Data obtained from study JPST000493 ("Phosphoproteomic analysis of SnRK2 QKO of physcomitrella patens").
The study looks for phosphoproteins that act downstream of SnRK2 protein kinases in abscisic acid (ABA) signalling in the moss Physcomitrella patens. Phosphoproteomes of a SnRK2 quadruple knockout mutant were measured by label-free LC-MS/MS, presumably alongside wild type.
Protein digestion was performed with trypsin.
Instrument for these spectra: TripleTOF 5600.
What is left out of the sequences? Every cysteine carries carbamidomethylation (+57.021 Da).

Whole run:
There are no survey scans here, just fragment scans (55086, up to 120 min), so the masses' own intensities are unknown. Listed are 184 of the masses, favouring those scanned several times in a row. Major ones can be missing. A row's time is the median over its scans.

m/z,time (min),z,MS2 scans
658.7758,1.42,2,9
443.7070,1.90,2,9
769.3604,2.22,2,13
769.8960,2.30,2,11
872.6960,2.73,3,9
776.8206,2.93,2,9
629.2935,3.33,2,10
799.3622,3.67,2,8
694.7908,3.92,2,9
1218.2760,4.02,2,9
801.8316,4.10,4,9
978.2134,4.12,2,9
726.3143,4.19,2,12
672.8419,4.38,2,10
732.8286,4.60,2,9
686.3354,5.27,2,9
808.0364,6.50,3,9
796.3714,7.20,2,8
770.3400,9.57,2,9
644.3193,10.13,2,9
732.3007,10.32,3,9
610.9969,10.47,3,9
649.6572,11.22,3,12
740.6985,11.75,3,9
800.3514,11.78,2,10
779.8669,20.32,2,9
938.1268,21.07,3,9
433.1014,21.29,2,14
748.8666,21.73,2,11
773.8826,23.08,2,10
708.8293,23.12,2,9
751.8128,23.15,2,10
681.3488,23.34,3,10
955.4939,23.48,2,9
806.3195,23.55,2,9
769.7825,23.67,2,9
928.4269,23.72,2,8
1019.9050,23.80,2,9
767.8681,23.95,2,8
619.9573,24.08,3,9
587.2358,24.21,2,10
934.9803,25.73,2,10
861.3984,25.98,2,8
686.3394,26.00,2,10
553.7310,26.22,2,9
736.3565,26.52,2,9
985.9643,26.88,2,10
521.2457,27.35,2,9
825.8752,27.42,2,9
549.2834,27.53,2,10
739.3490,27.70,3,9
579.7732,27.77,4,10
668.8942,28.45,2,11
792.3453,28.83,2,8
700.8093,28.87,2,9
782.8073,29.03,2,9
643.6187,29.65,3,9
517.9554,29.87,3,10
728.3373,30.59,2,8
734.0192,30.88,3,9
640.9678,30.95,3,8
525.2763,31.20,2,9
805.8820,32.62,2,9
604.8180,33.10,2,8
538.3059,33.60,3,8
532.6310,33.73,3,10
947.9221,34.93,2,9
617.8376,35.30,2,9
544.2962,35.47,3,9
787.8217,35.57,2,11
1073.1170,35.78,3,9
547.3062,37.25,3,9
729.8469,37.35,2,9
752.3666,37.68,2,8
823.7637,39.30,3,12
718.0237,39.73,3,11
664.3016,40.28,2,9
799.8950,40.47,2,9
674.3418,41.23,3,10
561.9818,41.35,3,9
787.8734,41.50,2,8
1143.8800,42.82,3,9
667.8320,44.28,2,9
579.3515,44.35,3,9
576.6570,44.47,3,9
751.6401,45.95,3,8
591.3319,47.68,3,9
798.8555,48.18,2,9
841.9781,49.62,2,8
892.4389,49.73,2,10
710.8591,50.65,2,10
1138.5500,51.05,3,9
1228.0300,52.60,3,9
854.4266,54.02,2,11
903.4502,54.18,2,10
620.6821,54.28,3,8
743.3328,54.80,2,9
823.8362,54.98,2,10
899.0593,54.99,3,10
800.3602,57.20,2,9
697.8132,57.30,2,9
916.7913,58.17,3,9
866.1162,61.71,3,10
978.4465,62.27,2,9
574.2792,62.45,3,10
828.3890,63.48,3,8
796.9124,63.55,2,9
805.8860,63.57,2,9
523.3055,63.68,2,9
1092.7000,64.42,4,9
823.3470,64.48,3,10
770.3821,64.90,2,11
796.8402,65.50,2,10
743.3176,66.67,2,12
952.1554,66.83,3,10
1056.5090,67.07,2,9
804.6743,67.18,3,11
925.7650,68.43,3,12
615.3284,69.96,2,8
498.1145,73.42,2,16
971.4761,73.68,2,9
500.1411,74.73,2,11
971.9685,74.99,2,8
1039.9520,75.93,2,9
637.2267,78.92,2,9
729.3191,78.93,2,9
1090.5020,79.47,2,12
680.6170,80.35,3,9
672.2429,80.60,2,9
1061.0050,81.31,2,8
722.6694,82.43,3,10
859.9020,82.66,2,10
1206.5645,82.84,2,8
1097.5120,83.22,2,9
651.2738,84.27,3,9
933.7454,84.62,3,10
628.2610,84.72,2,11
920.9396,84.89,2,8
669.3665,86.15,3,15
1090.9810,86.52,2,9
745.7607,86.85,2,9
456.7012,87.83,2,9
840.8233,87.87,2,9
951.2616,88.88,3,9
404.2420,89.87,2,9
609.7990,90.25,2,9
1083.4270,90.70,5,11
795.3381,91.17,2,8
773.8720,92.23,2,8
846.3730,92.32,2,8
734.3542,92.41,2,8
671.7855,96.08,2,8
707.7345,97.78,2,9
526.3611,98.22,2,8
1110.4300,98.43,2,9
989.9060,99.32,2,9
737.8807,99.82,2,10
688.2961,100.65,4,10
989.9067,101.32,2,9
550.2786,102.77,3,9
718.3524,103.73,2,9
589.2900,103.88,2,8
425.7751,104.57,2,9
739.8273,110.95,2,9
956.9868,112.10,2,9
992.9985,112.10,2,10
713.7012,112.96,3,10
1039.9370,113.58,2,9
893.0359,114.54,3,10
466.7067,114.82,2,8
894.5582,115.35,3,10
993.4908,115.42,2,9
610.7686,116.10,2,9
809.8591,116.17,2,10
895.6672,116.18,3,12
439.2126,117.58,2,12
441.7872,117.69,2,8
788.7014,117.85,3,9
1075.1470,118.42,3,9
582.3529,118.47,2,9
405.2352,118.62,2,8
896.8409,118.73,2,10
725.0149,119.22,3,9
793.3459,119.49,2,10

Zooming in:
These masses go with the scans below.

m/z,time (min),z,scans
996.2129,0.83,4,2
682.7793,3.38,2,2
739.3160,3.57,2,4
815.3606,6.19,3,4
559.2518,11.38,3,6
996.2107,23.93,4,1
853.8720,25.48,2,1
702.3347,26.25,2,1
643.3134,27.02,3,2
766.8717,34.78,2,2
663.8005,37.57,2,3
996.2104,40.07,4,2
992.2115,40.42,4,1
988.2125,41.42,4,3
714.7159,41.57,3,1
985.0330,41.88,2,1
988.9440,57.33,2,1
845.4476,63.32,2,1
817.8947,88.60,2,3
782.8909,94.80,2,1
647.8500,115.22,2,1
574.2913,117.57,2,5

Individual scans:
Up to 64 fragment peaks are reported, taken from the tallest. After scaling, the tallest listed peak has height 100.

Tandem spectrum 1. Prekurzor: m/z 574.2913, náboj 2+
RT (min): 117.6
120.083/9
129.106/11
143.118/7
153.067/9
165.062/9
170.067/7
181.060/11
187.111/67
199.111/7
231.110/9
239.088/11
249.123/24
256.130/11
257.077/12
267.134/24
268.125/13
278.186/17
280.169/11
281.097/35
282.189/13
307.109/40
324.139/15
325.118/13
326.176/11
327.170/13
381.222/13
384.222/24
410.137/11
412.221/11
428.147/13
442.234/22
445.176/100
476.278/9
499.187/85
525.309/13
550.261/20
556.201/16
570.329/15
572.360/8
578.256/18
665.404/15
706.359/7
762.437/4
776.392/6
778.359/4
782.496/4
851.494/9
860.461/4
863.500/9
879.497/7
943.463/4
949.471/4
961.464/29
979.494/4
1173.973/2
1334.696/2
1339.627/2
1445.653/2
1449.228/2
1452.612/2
Labelled peaks: 187.111 y2+; 199.111 b2+; 256.130 int PSA; 268.125 b3-H3PO4+; 327.170 y4-H2O+; 381.222 b4-H3PO4+; 442.234 y5+; 525.309 precursor-H3PO4++; 570.329 y6+; 578.256 b5+; 706.359 b6+; 782.496 y8+; 851.494 y9-H3PO4+; 863.500 b9-H3PO4+; 943.463 b9-H2O+; 949.471 y9+; 961.464 b9+
Best candidate: TPS(+79.97)LVKPSAPA - 0.95

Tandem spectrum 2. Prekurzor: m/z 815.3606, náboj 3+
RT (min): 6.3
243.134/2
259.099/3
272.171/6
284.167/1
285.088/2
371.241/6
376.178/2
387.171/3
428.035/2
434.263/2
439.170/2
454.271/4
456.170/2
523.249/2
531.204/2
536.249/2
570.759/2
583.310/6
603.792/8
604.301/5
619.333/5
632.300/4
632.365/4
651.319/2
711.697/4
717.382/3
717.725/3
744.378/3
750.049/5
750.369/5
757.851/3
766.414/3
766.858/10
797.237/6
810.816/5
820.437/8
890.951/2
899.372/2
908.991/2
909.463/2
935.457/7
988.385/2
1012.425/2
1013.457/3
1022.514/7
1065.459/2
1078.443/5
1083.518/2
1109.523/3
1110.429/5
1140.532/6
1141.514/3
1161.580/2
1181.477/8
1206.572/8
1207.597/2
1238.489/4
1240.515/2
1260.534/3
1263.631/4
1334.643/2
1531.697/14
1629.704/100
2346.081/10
Labelled peaks: 434.263 y4+; 570.759 b12-H3PO4++; 603.792 y12++; 632.300 y13++; 632.365 y6+; 820.437 y8+; 899.372 b9-H3PO4+; 935.457 y9+; 1022.514 y10+; 1109.523 y11+; 1110.429 b10+; 1140.532 b12-H3PO4+; 1181.477 b11+; 1206.572 y12+; 1238.489 b12+; 1263.631 y13+; 1334.643 y14+
Best candidate: KDDGIS(+79.97)GDEIAGPSSDSTPTTSVK - 0.90

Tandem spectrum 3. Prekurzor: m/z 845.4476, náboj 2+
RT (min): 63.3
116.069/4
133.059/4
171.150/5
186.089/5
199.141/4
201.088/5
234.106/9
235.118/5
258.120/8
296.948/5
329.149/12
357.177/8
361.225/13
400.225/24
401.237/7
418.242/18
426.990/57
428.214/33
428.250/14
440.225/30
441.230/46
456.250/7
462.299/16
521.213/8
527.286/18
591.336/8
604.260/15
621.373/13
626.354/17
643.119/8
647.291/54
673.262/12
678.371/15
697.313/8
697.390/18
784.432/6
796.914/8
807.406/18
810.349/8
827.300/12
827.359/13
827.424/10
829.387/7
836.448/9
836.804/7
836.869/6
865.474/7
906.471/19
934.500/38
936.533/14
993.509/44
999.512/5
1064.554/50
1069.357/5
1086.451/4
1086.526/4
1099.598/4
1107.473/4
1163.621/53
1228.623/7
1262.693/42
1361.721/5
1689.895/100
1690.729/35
Labelled peaks: 329.149 b4+; 357.177 int GAEV; 428.214 b5+; 462.299 y4+; 527.286 b6+; 591.336 y5+; 626.354 b7+; 678.371 y6+; 697.390 b8+; 784.432 b9+; 807.406 y7+; 836.448 precursor-H2O++; 865.474 b10-H2O+; 906.471 y8+; 993.509 y9+; 1064.554 y10+; 1163.621 y11+; 1228.623 b13+; 1262.693 y12+; 1689.895 precursor+
Best candidate: AGAEVVVASVESETTIK - 0.99

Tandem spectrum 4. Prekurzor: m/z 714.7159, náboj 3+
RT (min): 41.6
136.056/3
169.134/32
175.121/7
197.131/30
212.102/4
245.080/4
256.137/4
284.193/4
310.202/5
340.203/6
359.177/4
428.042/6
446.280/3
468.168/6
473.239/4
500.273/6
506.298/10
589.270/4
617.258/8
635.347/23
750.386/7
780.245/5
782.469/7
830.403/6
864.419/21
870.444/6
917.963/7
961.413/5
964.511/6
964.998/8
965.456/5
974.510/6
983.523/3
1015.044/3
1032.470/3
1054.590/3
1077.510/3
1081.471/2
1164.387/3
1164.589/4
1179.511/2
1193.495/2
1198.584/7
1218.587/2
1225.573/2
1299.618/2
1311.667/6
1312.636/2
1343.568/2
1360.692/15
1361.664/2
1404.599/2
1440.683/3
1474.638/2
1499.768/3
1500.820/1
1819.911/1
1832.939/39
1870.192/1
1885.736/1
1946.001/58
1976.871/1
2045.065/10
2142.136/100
Labelled peaks: 169.134 a2+; 175.121 y1+; 197.131 b2+; 245.080 int DE; 473.239 y8-H2O++; 635.347 y5+; 750.386 y6+; 864.419 y7+; 964.511 y17-H2O++; 964.998 y17-NH3++; 1360.692 y12+; 1499.768 y13-NH3+; 1832.939 y16+; 1946.001 y17+; 2045.065 y18+; 2142.136 precursor+
Best candidate: PVISTQRPVSNVNDEFLAR - 0.90

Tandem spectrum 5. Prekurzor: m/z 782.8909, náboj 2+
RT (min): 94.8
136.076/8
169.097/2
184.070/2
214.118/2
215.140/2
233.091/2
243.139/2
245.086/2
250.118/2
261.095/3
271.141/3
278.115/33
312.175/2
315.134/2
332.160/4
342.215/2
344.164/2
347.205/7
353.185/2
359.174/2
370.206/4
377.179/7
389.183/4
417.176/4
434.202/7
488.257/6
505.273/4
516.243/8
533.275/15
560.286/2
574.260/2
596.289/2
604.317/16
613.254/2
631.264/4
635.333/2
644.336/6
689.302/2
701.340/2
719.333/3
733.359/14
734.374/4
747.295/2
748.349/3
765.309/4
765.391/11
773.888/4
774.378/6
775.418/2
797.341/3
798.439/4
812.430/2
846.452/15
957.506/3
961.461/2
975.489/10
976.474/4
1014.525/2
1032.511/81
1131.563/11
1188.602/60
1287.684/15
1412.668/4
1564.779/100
Labelled peaks: 136.076 imm. Y; 214.118 int NV; 250.118 a2+; 271.141 int NVG; 278.115 b2+; 347.205 y3+; 359.174 b3-H2O+; 370.206 int NVGV; 377.179 b3+; 417.176 b4-NH3+; 434.202 b4+; 488.257 y8++; 505.273 a5+; 516.243 b5-NH3+; 533.275 b5+; 604.317 y5+; 635.333 y12-H2O++; 644.336 y12++; 719.333 b7+; 733.359 y6+; 773.888 precursor-H2O++; 774.378 precursor-NH3++; 846.452 y7+; 961.461 b9+; 975.489 y8+; 1032.511 b10+; 1131.563 y10+; 1188.602 y11+; 1287.684 y12+; 1564.779 precursor+
Best candidate: YNVGVGELEAWTAR - 0.99

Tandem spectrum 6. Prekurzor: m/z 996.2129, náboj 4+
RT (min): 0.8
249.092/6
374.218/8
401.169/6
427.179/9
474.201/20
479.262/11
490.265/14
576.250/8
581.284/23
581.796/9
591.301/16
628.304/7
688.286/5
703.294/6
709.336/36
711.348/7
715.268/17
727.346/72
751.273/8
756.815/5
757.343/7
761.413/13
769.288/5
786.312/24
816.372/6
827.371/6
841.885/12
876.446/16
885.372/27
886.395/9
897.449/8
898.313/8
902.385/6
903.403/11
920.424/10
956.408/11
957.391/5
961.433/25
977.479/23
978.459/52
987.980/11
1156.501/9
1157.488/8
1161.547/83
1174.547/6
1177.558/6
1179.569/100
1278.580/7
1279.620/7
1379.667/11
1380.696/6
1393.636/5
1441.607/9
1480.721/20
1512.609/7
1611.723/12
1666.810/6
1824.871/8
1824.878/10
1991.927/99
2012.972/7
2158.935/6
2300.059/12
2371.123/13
Labelled peaks: 249.092 b2+; 474.201 b4+; 479.262 int PQPGV; 490.265 y4+; 581.284 y10-H2O++; 591.301 y5+; 709.336 b7-H2O+; 727.346 b7+; 761.413 y7+; 876.446 y8+; 977.479 y9+; 1161.547 y10-H2O+; 1177.558 y22-NH3++; 1179.569 y10+; 1379.667 y12+; 1441.607 b14+; 1480.721 y13+; 1611.723 b16+; 1666.810 y14+; 1824.878 y16+; 2012.972 y18+; 2300.059 y21+; 2371.123 y22+
Best candidate: M(+15.99)TPQPGVPAEECGAAVAAESSTGTWTTVW(+15.99)TDGLTSLDR - 0.40

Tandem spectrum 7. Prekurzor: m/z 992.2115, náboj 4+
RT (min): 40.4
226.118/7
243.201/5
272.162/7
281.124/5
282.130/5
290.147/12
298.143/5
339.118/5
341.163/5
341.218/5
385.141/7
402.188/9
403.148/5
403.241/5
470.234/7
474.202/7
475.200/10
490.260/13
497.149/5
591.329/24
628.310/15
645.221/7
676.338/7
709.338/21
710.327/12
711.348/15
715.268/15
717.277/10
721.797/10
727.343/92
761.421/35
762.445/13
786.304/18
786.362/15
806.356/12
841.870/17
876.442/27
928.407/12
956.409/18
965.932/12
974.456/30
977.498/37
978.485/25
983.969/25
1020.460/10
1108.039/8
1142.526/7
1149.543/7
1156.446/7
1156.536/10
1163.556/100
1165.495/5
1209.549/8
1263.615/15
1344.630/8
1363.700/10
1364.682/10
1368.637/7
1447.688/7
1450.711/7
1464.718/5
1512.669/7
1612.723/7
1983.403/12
Labelled peaks: 226.118 int PQ; 272.162 int GLT; 290.147 y2+; 474.202 b4+; 490.260 y4+; 709.338 b7-H2O+; 710.327 b7-NH3+; 727.343 b7+; 761.421 y7+; 876.442 y8+; 977.498 y9+; 1142.526 y21++; 1163.556 y10+; 1363.700 y12+; 1447.688 y13-NH3+; 1464.718 y13+; 1512.669 b15+; 1983.403 precursor++
Best candidate: M(+15.99)TPQPGVPAEECGAAVAAESSTGTWTTVWTDGLTSLDR - 0.90

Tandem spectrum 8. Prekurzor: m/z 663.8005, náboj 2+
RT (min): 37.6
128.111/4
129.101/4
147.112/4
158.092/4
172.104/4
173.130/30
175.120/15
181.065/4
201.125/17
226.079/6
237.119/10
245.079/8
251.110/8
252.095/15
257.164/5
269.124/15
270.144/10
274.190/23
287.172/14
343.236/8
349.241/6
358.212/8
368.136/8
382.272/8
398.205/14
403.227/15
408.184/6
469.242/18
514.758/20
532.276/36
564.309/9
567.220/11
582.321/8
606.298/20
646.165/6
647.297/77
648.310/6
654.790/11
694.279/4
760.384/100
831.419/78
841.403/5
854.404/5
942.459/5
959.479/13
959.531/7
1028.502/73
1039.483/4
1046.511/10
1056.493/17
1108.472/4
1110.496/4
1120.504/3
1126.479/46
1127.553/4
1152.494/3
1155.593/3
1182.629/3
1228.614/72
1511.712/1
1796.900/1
Labelled peaks: 158.092 y1-NH3+; 173.130 a2+; 175.120 y1+; 201.125 b2+; 245.079 int DE; 257.164 y2-NH3+; 270.144 b3-H3PO4+; 274.190 y2+; 398.205 b4-H3PO4+; 403.227 y3+; 469.242 b5-H3PO4+; 514.758 y9-H3PO4++; 532.276 y4+; 567.220 b5+; 582.321 b6-H3PO4+; 647.297 y5+; 654.790 precursor-H2O++; 760.384 y6+; 831.419 y7+; 942.459 y8-NH3+; 959.479 y8+; 1028.502 y9-H3PO4+; 1108.472 y9-H2O+; 1126.479 y9+; 1127.553 y10-H3PO4+; 1152.494 b10+
Best candidate: TVS(+79.97)QALDEEVR - 0.99

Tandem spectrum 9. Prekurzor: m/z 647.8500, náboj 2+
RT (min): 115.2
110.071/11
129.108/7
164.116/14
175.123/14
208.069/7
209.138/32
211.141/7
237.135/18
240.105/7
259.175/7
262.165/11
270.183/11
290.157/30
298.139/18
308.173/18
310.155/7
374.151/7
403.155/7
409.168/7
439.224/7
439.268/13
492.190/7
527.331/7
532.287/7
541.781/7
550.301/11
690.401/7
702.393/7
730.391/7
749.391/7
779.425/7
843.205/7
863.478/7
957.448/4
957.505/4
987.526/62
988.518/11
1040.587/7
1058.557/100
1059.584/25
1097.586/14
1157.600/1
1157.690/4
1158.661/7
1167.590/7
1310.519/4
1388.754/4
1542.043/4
Labelled peaks: 110.071 imm. H; 209.138 a2+; 237.135 b2+; 290.157 b3-H2O+; 298.139 int APE; 308.173 b3+; 439.268 y4-NH3+; 527.331 y5+; 690.401 y6+; 987.526 y9+; 1058.557 y10+
Best candidate: HVAPEAYAPLAR - 0.90

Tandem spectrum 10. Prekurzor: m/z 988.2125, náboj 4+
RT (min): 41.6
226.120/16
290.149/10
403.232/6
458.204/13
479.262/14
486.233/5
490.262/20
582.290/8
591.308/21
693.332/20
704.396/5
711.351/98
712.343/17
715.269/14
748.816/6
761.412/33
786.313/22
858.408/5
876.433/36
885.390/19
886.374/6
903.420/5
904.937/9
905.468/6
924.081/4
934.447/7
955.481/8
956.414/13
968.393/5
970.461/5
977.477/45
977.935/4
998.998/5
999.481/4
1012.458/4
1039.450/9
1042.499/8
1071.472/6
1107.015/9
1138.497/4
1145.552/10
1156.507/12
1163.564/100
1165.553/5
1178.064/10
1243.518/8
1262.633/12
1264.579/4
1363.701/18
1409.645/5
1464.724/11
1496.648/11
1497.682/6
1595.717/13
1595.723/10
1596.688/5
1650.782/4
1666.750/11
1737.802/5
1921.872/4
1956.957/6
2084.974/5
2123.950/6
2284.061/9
Relative to scan 7, the neutral mass is about 16.00 Da lighter. Shared peaks include scan 7's y2+, y4+, y7+, y8+, y9+, y10+, y12+ and y13+. Shifted by that mass: scan 7's b4+ to 458.204, b7+ to 711.351, b15+ to 1496.648.
Labelled peaks: 226.120 int PQ; 290.149 y2+; 403.232 y3+; 458.204 b4+; 479.262 int PQPGV; 490.262 y4+; 582.290 y10++; 591.308 y5+; 693.332 b7-H2O+; 704.396 y6+; 711.351 b7+; 761.412 y7+; 876.433 y8+; 904.937 y16++; 955.481 y17++; 977.477 y9+; 998.998 y18++; 1042.499 y19++; 1107.015 y20++; 1145.552 y10-H2O+; 1163.564 y10+; 1178.064 y22++; 1262.633 y11+; 1363.701 y12+; 1464.724 y13+; 1496.648 b15+; 1595.717 b16+; 1650.782 y14+; 1666.750 b17+; 1737.802 b18+; 2123.950 b22-H2O+; 2284.061 y21+
Best candidate: MTPQPGVPAEECGAAVAAESSTGTWTTVWTDGLTSLDR - 0.99

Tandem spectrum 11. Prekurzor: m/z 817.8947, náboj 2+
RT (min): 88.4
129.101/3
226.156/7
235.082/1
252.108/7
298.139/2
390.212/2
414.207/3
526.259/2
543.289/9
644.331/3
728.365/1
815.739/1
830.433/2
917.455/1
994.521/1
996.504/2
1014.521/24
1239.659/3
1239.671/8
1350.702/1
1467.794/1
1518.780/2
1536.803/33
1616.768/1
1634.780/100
Labelled peaks: 298.139 b3-H3PO4+; 526.259 y5-NH3+; 543.289 y5+; 644.331 y6+; 830.433 y8+; 917.455 y9+; 994.521 b10-H3PO4+; 996.504 y10-H2O+; 1014.521 y10+; 1239.671 y12+; 1350.702 y13-H2O+; 1467.794 y14+; 1634.780 precursor+
Best candidate: S(+79.97)VEPKPSSVTPPSSR - 0.99

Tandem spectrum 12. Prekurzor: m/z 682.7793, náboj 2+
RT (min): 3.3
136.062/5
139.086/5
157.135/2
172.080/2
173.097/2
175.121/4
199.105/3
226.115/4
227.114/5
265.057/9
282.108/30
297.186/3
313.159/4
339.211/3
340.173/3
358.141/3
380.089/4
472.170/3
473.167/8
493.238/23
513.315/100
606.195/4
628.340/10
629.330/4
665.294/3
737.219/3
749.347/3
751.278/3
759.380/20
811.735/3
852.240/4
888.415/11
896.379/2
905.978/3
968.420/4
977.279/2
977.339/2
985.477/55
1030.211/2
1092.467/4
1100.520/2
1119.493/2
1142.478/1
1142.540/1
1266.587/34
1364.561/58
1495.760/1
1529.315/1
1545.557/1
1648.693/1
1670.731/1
Labelled peaks: 175.121 y1+; 265.057 b2+; 282.108 b3-H3PO4+; 358.141 int PEM; 380.089 b3+; 473.167 int DPEM; 493.238 y8++; 513.315 y4+; 628.340 y5+; 737.219 b6+; 759.380 y6+; 852.240 b7+; 888.415 y7+; 985.477 y8+; 1092.467 b10-H3PO4+; 1100.520 y9+
Best candidate: S(+79.97)PDPEMDPQLR - 0.99

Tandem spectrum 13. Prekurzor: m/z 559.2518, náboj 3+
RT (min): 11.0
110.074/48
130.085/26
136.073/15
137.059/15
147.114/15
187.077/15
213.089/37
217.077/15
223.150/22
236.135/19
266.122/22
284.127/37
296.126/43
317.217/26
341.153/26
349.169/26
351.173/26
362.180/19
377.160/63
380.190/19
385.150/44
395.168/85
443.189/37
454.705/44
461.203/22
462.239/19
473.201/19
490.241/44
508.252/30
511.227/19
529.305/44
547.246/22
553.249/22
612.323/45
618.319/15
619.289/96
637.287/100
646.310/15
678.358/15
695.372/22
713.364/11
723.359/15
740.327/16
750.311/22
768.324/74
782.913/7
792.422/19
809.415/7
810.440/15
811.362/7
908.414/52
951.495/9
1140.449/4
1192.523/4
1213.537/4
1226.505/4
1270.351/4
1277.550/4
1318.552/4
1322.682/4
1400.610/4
Labelled peaks: 110.074 imm. H; 130.085 y1-NH3+; 147.114 y1+; 213.089 int PD; 317.217 y3+; 377.160 b3-H2O+; 395.168 b3+; 454.705 y8++; 490.241 b4-H2O+; 508.252 b4+; 511.227 y9-H2O++; 529.305 y5+; 553.249 precursor-H2O+++; 612.323 y6-H3PO4+; 619.289 b5-H2O+; 637.287 b5+; 750.311 b6-H2O+; 768.324 b6+; 810.440 y8-H3PO4+; 811.362 y7+; 908.414 y8+; 1226.505 b10-H2O+; 1400.610 y12-H2O+
Best candidate: EQHLEMPTT(+79.97)PDAVK - 0.70; or EQHLEMPT(+79.97)TPDAVK - 0.30

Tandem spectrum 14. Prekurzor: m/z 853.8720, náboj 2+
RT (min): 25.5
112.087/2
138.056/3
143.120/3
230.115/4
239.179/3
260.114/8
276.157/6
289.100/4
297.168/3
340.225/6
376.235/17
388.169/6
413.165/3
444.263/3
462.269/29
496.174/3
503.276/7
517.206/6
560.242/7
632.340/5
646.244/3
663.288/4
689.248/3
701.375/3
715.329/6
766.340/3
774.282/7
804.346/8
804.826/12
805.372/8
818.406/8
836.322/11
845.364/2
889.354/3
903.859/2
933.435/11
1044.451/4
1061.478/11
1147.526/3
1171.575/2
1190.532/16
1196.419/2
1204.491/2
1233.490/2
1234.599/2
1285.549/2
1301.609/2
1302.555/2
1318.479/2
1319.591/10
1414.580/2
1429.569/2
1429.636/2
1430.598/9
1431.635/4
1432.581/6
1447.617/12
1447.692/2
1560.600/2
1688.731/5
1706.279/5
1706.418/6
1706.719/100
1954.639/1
Labelled peaks: 276.157 y2+; 388.169 b3+; 503.276 y4+; 517.206 b4+; 646.244 b5+; 715.329 y11-H2O++; 804.346 y12++; 818.406 y6+; 845.364 precursor-NH3++; 933.435 y7+; 1044.451 y8-NH3+; 1061.478 y8+; 1190.532 y9+; 1302.555 y10-NH3+; 1318.479 b10+; 1319.591 y10+; 1414.580 b11-NH3+; 1429.636 y11-H2O+; 1430.598 y11-NH3+; 1447.617 y11+; 1560.600 b12+; 1706.719 precursor+
Best candidate: VCQEEQDWENIEK - 0.99

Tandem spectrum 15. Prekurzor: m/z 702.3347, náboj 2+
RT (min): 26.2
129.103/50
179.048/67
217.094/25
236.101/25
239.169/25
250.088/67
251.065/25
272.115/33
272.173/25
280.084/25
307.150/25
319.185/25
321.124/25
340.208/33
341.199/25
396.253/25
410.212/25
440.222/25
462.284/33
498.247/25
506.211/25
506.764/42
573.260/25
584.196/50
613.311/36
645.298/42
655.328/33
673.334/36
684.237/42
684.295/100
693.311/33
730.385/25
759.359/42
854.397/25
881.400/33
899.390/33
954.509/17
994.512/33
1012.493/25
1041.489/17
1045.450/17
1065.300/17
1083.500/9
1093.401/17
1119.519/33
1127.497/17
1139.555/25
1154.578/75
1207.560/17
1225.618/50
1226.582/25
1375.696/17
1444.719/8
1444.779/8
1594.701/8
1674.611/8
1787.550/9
Labelled peaks: 179.048 y1+; 250.088 y2+; 321.124 y3+; 498.247 b9-NH3++; 506.764 b9++; 613.311 b12++; 655.328 b6-H2O+; 673.334 b6+; 881.400 b8-H2O+; 994.512 b9-H2O+; 1012.493 b9+; 1154.578 b11+; 1225.618 b12+
Best candidate: EAAKWSPELAAAC - 0.70

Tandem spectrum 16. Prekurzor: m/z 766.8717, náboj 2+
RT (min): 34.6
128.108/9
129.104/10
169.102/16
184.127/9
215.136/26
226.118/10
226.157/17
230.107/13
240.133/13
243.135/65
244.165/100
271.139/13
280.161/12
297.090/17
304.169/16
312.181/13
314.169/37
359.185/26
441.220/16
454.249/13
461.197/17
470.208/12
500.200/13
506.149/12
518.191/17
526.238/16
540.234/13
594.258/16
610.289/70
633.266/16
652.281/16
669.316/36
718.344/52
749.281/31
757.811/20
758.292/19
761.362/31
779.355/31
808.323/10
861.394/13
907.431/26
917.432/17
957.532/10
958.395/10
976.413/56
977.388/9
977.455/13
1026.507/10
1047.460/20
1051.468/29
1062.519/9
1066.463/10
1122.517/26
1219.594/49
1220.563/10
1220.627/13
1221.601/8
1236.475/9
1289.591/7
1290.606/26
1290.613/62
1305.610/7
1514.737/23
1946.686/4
Labelled peaks: 215.136 a2+; 226.118 int PAG; 240.133 int APA; 243.135 b2+; 244.165 y2+; 314.169 b3+; 526.238 y9++; 610.289 y11++; 761.362 y6-H2O+; 907.431 y7+; 917.432 b9+; 977.455 y8-NH3+; 1051.468 y9+; 1122.517 y10+; 1219.594 y11+; 1289.591 b12+; 1290.613 y12+
Best candidate: LEAPAGSQYAWDPK - 0.99

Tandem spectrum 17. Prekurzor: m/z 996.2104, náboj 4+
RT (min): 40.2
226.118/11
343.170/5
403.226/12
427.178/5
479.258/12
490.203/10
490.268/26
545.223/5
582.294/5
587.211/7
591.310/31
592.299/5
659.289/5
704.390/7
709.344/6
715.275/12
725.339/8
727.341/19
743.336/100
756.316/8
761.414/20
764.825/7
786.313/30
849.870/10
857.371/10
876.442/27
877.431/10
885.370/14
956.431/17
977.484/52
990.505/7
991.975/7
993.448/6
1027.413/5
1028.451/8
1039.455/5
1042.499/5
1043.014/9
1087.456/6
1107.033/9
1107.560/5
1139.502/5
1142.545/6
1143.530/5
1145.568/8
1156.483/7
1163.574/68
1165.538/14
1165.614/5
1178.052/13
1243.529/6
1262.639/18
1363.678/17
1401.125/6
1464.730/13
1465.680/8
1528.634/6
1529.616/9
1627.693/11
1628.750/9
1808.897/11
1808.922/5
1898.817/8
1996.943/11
Relative to scan 7, the neutral mass is about 16.00 Da heavier. The peaks in common include that scan's y4+, y7+, y8+, y9+, y10+, y12+, y13+ and y21++. Shifted by that mass: scan 7's b7+ to 743.336, b15+ to 1528.634.
Labelled peaks: 226.118 int PQ; 403.226 y3+; 490.268 y4+; 582.294 y10++; 587.211 int PAEEC; 591.310 y5+; 704.390 y6+; 725.339 b7-H2O+; 743.336 b7+; 761.414 y7+; 876.442 y8+; 977.484 y9+; 1042.499 y19++; 1107.033 y20++; 1142.545 y21++; 1145.568 y10-H2O+; 1163.574 y10+; 1178.052 y22++; 1262.639 y11+; 1363.678 y12+; 1464.730 y13+; 1528.634 b15+; 1627.693 b16+; 1808.897 y16+; 1898.817 b19+; 1996.943 y18+
Best candidate: M(+15.99)TPQP(+15.99)GVPAEECGAAVAAESSTGTWTTVWTDGLTSLDR - 0.50; or M(+15.99)TP(+15.99)QPGVPAEECGAAVAAESSTGTWTTVWTDGLTSLDR - 0.15

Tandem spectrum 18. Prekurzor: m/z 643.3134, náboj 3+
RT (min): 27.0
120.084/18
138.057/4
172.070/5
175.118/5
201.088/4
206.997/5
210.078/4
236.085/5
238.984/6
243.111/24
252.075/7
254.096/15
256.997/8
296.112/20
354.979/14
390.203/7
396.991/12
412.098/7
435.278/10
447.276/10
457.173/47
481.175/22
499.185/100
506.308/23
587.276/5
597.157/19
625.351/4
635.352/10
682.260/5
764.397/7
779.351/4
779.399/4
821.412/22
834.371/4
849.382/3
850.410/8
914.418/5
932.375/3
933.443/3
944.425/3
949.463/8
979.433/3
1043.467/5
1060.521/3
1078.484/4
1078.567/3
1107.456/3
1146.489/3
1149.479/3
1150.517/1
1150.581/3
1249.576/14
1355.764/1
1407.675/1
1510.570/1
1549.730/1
Labelled peaks: 120.084 imm. F; 172.070 b2+; 175.118 y1+; 243.111 b3+; 390.203 int FIE; 435.278 y3+; 506.308 y4+; 635.352 y5+; 764.397 y6+; 821.412 y7+; 850.410 b8+; 949.463 y8+; 979.433 b9+; 1060.521 y9-H2O+; 1407.675 y12-H2O+
Best candidate: NGAFIEFAEQGEEAFLR - 0.99

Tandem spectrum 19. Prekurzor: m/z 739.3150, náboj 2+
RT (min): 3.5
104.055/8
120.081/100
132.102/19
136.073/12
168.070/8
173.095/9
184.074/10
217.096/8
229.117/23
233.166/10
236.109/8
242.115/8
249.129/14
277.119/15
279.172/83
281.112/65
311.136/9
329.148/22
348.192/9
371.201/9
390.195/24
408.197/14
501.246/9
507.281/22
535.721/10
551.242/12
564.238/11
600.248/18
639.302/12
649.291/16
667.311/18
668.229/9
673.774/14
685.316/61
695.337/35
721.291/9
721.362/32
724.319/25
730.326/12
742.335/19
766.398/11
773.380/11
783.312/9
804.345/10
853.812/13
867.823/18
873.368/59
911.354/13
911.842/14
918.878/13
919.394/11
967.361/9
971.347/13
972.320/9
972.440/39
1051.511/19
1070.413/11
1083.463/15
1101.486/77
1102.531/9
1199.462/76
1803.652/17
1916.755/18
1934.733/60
Labelled peaks: 104.055 imm. M; 120.081 imm. F; 132.102 y1+; 173.095 b2+; 229.117 int VE; 242.115 b3-H2O+; 277.119 int EF; 279.172 y2+; 329.148 b4-H3PO4+; 390.195 y3-H2O+; 507.281 y4+; 685.316 b8-H3PO4+; 695.337 y6+; 730.326 precursor-H2O++; 742.335 b9-H3PO4+; 873.368 b10-H3PO4+; 971.347 b10+; 972.440 b11-H3PO4+; 1051.511 y10+; 1070.413 b11+; 1101.486 b12-H3PO4+; 1199.462 b12+
Best candidate: TASS(+79.97)PSTAGMVEFL - 0.50; or T(+79.97)ASSPSTAGMVEFL - 0.25; or TAS(+79.97)SPSTAGMVEFL - 0.20

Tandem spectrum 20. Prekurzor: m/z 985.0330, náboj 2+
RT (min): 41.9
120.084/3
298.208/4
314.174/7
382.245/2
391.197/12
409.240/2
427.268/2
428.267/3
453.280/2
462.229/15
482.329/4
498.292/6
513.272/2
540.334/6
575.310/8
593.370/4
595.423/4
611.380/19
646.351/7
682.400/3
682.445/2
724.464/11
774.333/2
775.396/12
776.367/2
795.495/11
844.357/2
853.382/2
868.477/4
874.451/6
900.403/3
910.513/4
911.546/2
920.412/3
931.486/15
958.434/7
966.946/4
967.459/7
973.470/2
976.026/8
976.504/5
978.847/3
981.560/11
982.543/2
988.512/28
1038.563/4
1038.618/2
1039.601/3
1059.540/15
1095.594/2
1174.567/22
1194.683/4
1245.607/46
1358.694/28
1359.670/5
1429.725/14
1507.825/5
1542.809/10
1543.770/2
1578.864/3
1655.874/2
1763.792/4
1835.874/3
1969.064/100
Labelled peaks: 314.174 b3+; 391.197 y3+; 409.240 b4-H2O+; 462.229 y4+; 540.334 b5+; 575.310 y5+; 593.370 b6-H2O+; 611.380 b6+; 646.351 y6+; 724.464 b7+; 775.396 y7+; 795.495 b8+; 874.451 y8+; 910.513 b9+; 931.486 y9+; 976.026 precursor-H2O++; 976.504 precursor-NH3++; 981.560 b10+; 988.512 y10+; 1038.563 b11+; 1059.540 y11+; 1095.594 b12+; 1174.567 y12+; 1194.683 b13+; 1245.607 y13+; 1358.694 y14+; 1429.725 y15+; 1507.825 b16+; 1542.809 y16+; 1578.864 b17+; 1655.874 y17+; 1969.064 precursor+
Best candidate: EALLLAIADAGGVEALASER - 0.98

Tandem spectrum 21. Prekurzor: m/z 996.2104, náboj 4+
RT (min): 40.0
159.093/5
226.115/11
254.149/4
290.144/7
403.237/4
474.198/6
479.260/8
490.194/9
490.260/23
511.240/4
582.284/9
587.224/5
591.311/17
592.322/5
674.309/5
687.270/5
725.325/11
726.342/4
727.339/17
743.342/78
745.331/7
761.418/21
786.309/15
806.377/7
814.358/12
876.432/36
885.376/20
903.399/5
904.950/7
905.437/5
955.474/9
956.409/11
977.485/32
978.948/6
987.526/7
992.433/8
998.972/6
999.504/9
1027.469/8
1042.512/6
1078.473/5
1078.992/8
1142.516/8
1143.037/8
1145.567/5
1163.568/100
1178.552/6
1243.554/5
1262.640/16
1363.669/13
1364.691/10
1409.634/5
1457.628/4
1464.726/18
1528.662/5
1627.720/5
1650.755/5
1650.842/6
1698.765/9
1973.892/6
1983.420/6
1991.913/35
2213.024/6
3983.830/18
Compared with scan 7, the neutral mass is about 16.00 Da heavier. The peaks in common include scan 7's b4+, y2+, y4+, y7+, y8+, y9+, y10+ and y13+. Shifted by that mass: scan 7's b7+ to 743.342, b15+ to 1528.662.
Labelled peaks: 159.093 imm. W; 254.149 int GVP; 290.144 y2+; 403.237 y3+; 474.198 b4+; 490.260 y4+; 582.284 y10++; 591.311 y5+; 725.325 b7-H2O+; 743.342 b7+; 761.418 y7+; 876.432 y8+; 904.950 y16++; 955.474 y17++; 977.485 y9+; 998.972 y18++; 1042.512 y19++; 1145.567 y10-H2O+; 1163.568 y10+; 1262.640 y11+; 1363.669 y12+; 1457.628 b14+; 1464.726 y13+; 1528.662 b15+; 1627.720 b16+; 1650.842 y14+; 1698.765 b17+; 2213.024 y20+
Best candidate: M(+15.99)TPQP(+15.99)GVPAEECGAAVAAESSTGTWTTVWTDGLTSLDR - 0.65; or M(+15.99)TP(+15.99)QPGVPAEECGAAVAAESSTGTWTTVWTDGLTSLDR - 0.05

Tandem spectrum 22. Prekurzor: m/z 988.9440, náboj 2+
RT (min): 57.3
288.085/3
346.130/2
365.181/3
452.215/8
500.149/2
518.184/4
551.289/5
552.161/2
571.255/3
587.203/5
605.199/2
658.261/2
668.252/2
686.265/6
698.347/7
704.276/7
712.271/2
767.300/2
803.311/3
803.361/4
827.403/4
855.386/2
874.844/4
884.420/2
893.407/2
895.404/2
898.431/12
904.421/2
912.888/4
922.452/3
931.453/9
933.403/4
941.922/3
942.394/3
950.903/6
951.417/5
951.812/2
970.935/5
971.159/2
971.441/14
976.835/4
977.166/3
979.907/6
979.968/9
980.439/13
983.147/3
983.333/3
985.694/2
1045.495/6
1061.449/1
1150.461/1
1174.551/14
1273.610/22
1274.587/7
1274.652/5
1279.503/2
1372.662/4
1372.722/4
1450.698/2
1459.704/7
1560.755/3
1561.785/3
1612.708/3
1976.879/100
Labelled peaks: 288.085 b3+; 365.181 y3+; 452.215 y4+; 551.289 y5+; 587.203 b6-H2O+; 605.199 b6+; 686.265 b7-H2O+; 698.347 y6+; 704.276 b7+; 827.403 y7+; 898.431 y8+; 980.439 precursor-NH3++; 1045.495 y9+; 1061.449 b10-H2O+; 1174.551 y10+; 1273.610 y11+; 1372.662 y12+; 1459.704 y13+; 1560.755 y14+; 1612.708 b15+; 1976.879 precursor+
Best candidate: DGDETSVVEFAEFVSSMK - 0.99

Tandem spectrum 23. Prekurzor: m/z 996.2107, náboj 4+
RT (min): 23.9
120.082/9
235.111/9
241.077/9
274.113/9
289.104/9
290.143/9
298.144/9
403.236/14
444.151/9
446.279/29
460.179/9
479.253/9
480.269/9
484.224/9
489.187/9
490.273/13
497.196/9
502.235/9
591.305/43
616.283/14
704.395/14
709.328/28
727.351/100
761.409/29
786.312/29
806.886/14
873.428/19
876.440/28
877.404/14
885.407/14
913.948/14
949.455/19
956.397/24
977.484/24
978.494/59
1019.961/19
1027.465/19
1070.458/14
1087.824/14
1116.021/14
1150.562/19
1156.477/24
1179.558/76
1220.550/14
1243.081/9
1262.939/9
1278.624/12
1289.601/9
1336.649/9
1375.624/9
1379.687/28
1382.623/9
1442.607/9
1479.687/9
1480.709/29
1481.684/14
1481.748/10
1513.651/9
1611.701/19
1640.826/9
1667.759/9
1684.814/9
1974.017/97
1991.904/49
Labelled peaks: 290.143 y2+; 403.236 y3+; 591.305 y5+; 704.395 y6+; 709.328 b7-H2O+; 727.351 b7+; 761.409 y7+; 876.440 y8+; 877.404 b9-H2O+; 977.484 y9+; 1179.558 y10+; 1278.624 y11+; 1379.687 y12+; 1479.687 y28++; 1480.709 y13+; 1611.701 b16+
Best candidate: M(+15.99)TPQPGVPAEECGAAVAAESSTGTWTTVW(+15.99)TDGLTSLDR - 0.30; or MTPQP(+15.99)GVPAEECGAAVAAESSTGTWTTVW(+15.99)TDGLTSLDR - 0.10

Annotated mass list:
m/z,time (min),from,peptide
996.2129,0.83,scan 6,M(+15.99)TPQPGVPAEECGAAVAAESSTGTWTTVW(+15.99)TDGLTSLDR (only a guess)
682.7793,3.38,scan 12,S(+79.97)PDPEMDPQLR
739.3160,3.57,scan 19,TASS(+79.97)PSTAGMVEFL (site uncertain)
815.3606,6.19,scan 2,KDDGIS(+79.97)GDEIAGPSSDSTPTTSVK
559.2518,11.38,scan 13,EQHLEMPTT(+79.97)PDAVK (site uncertain)
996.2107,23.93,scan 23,M(+15.99)TPQPGVPAEECGAAVAAESSTGTWTTVW(+15.99)TDGLTSLDR (only a guess)
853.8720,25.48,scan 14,VCQEEQDWENIEK
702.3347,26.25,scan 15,EAAKWSPELAAAC (uncertain)
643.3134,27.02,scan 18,NGAFIEFAEQGEEAFLR
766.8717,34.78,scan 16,LEAPAGSQYAWDPK
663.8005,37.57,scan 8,TVS(+79.97)QALDEEVR
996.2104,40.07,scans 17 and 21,M(+15.99)TPQP(+15.99)GVPAEECGAAVAAESSTGTWTTVWTDGLTSLDR (uncertain)
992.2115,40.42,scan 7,M(+15.99)TPQPGVPAEECGAAVAAESSTGTWTTVWTDGLTSLDR
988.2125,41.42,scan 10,MTPQPGVPAEECGAAVAAESSTGTWTTVWTDGLTSLDR
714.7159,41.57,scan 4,PVISTQRPVSNVNDEFLAR
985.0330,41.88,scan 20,EALLLAIADAGGVEALASER
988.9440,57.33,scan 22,DGDETSVVEFAEFVSSMK
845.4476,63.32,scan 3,AGAEVVVASVESETTIK
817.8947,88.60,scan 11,S(+79.97)VEPKPSSVTPPSSR
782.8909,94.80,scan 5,YNVGVGELEAWTAR
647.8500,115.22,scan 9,HVAPEAYAPLAR
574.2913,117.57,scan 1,TPS(+79.97)LVKPSAPA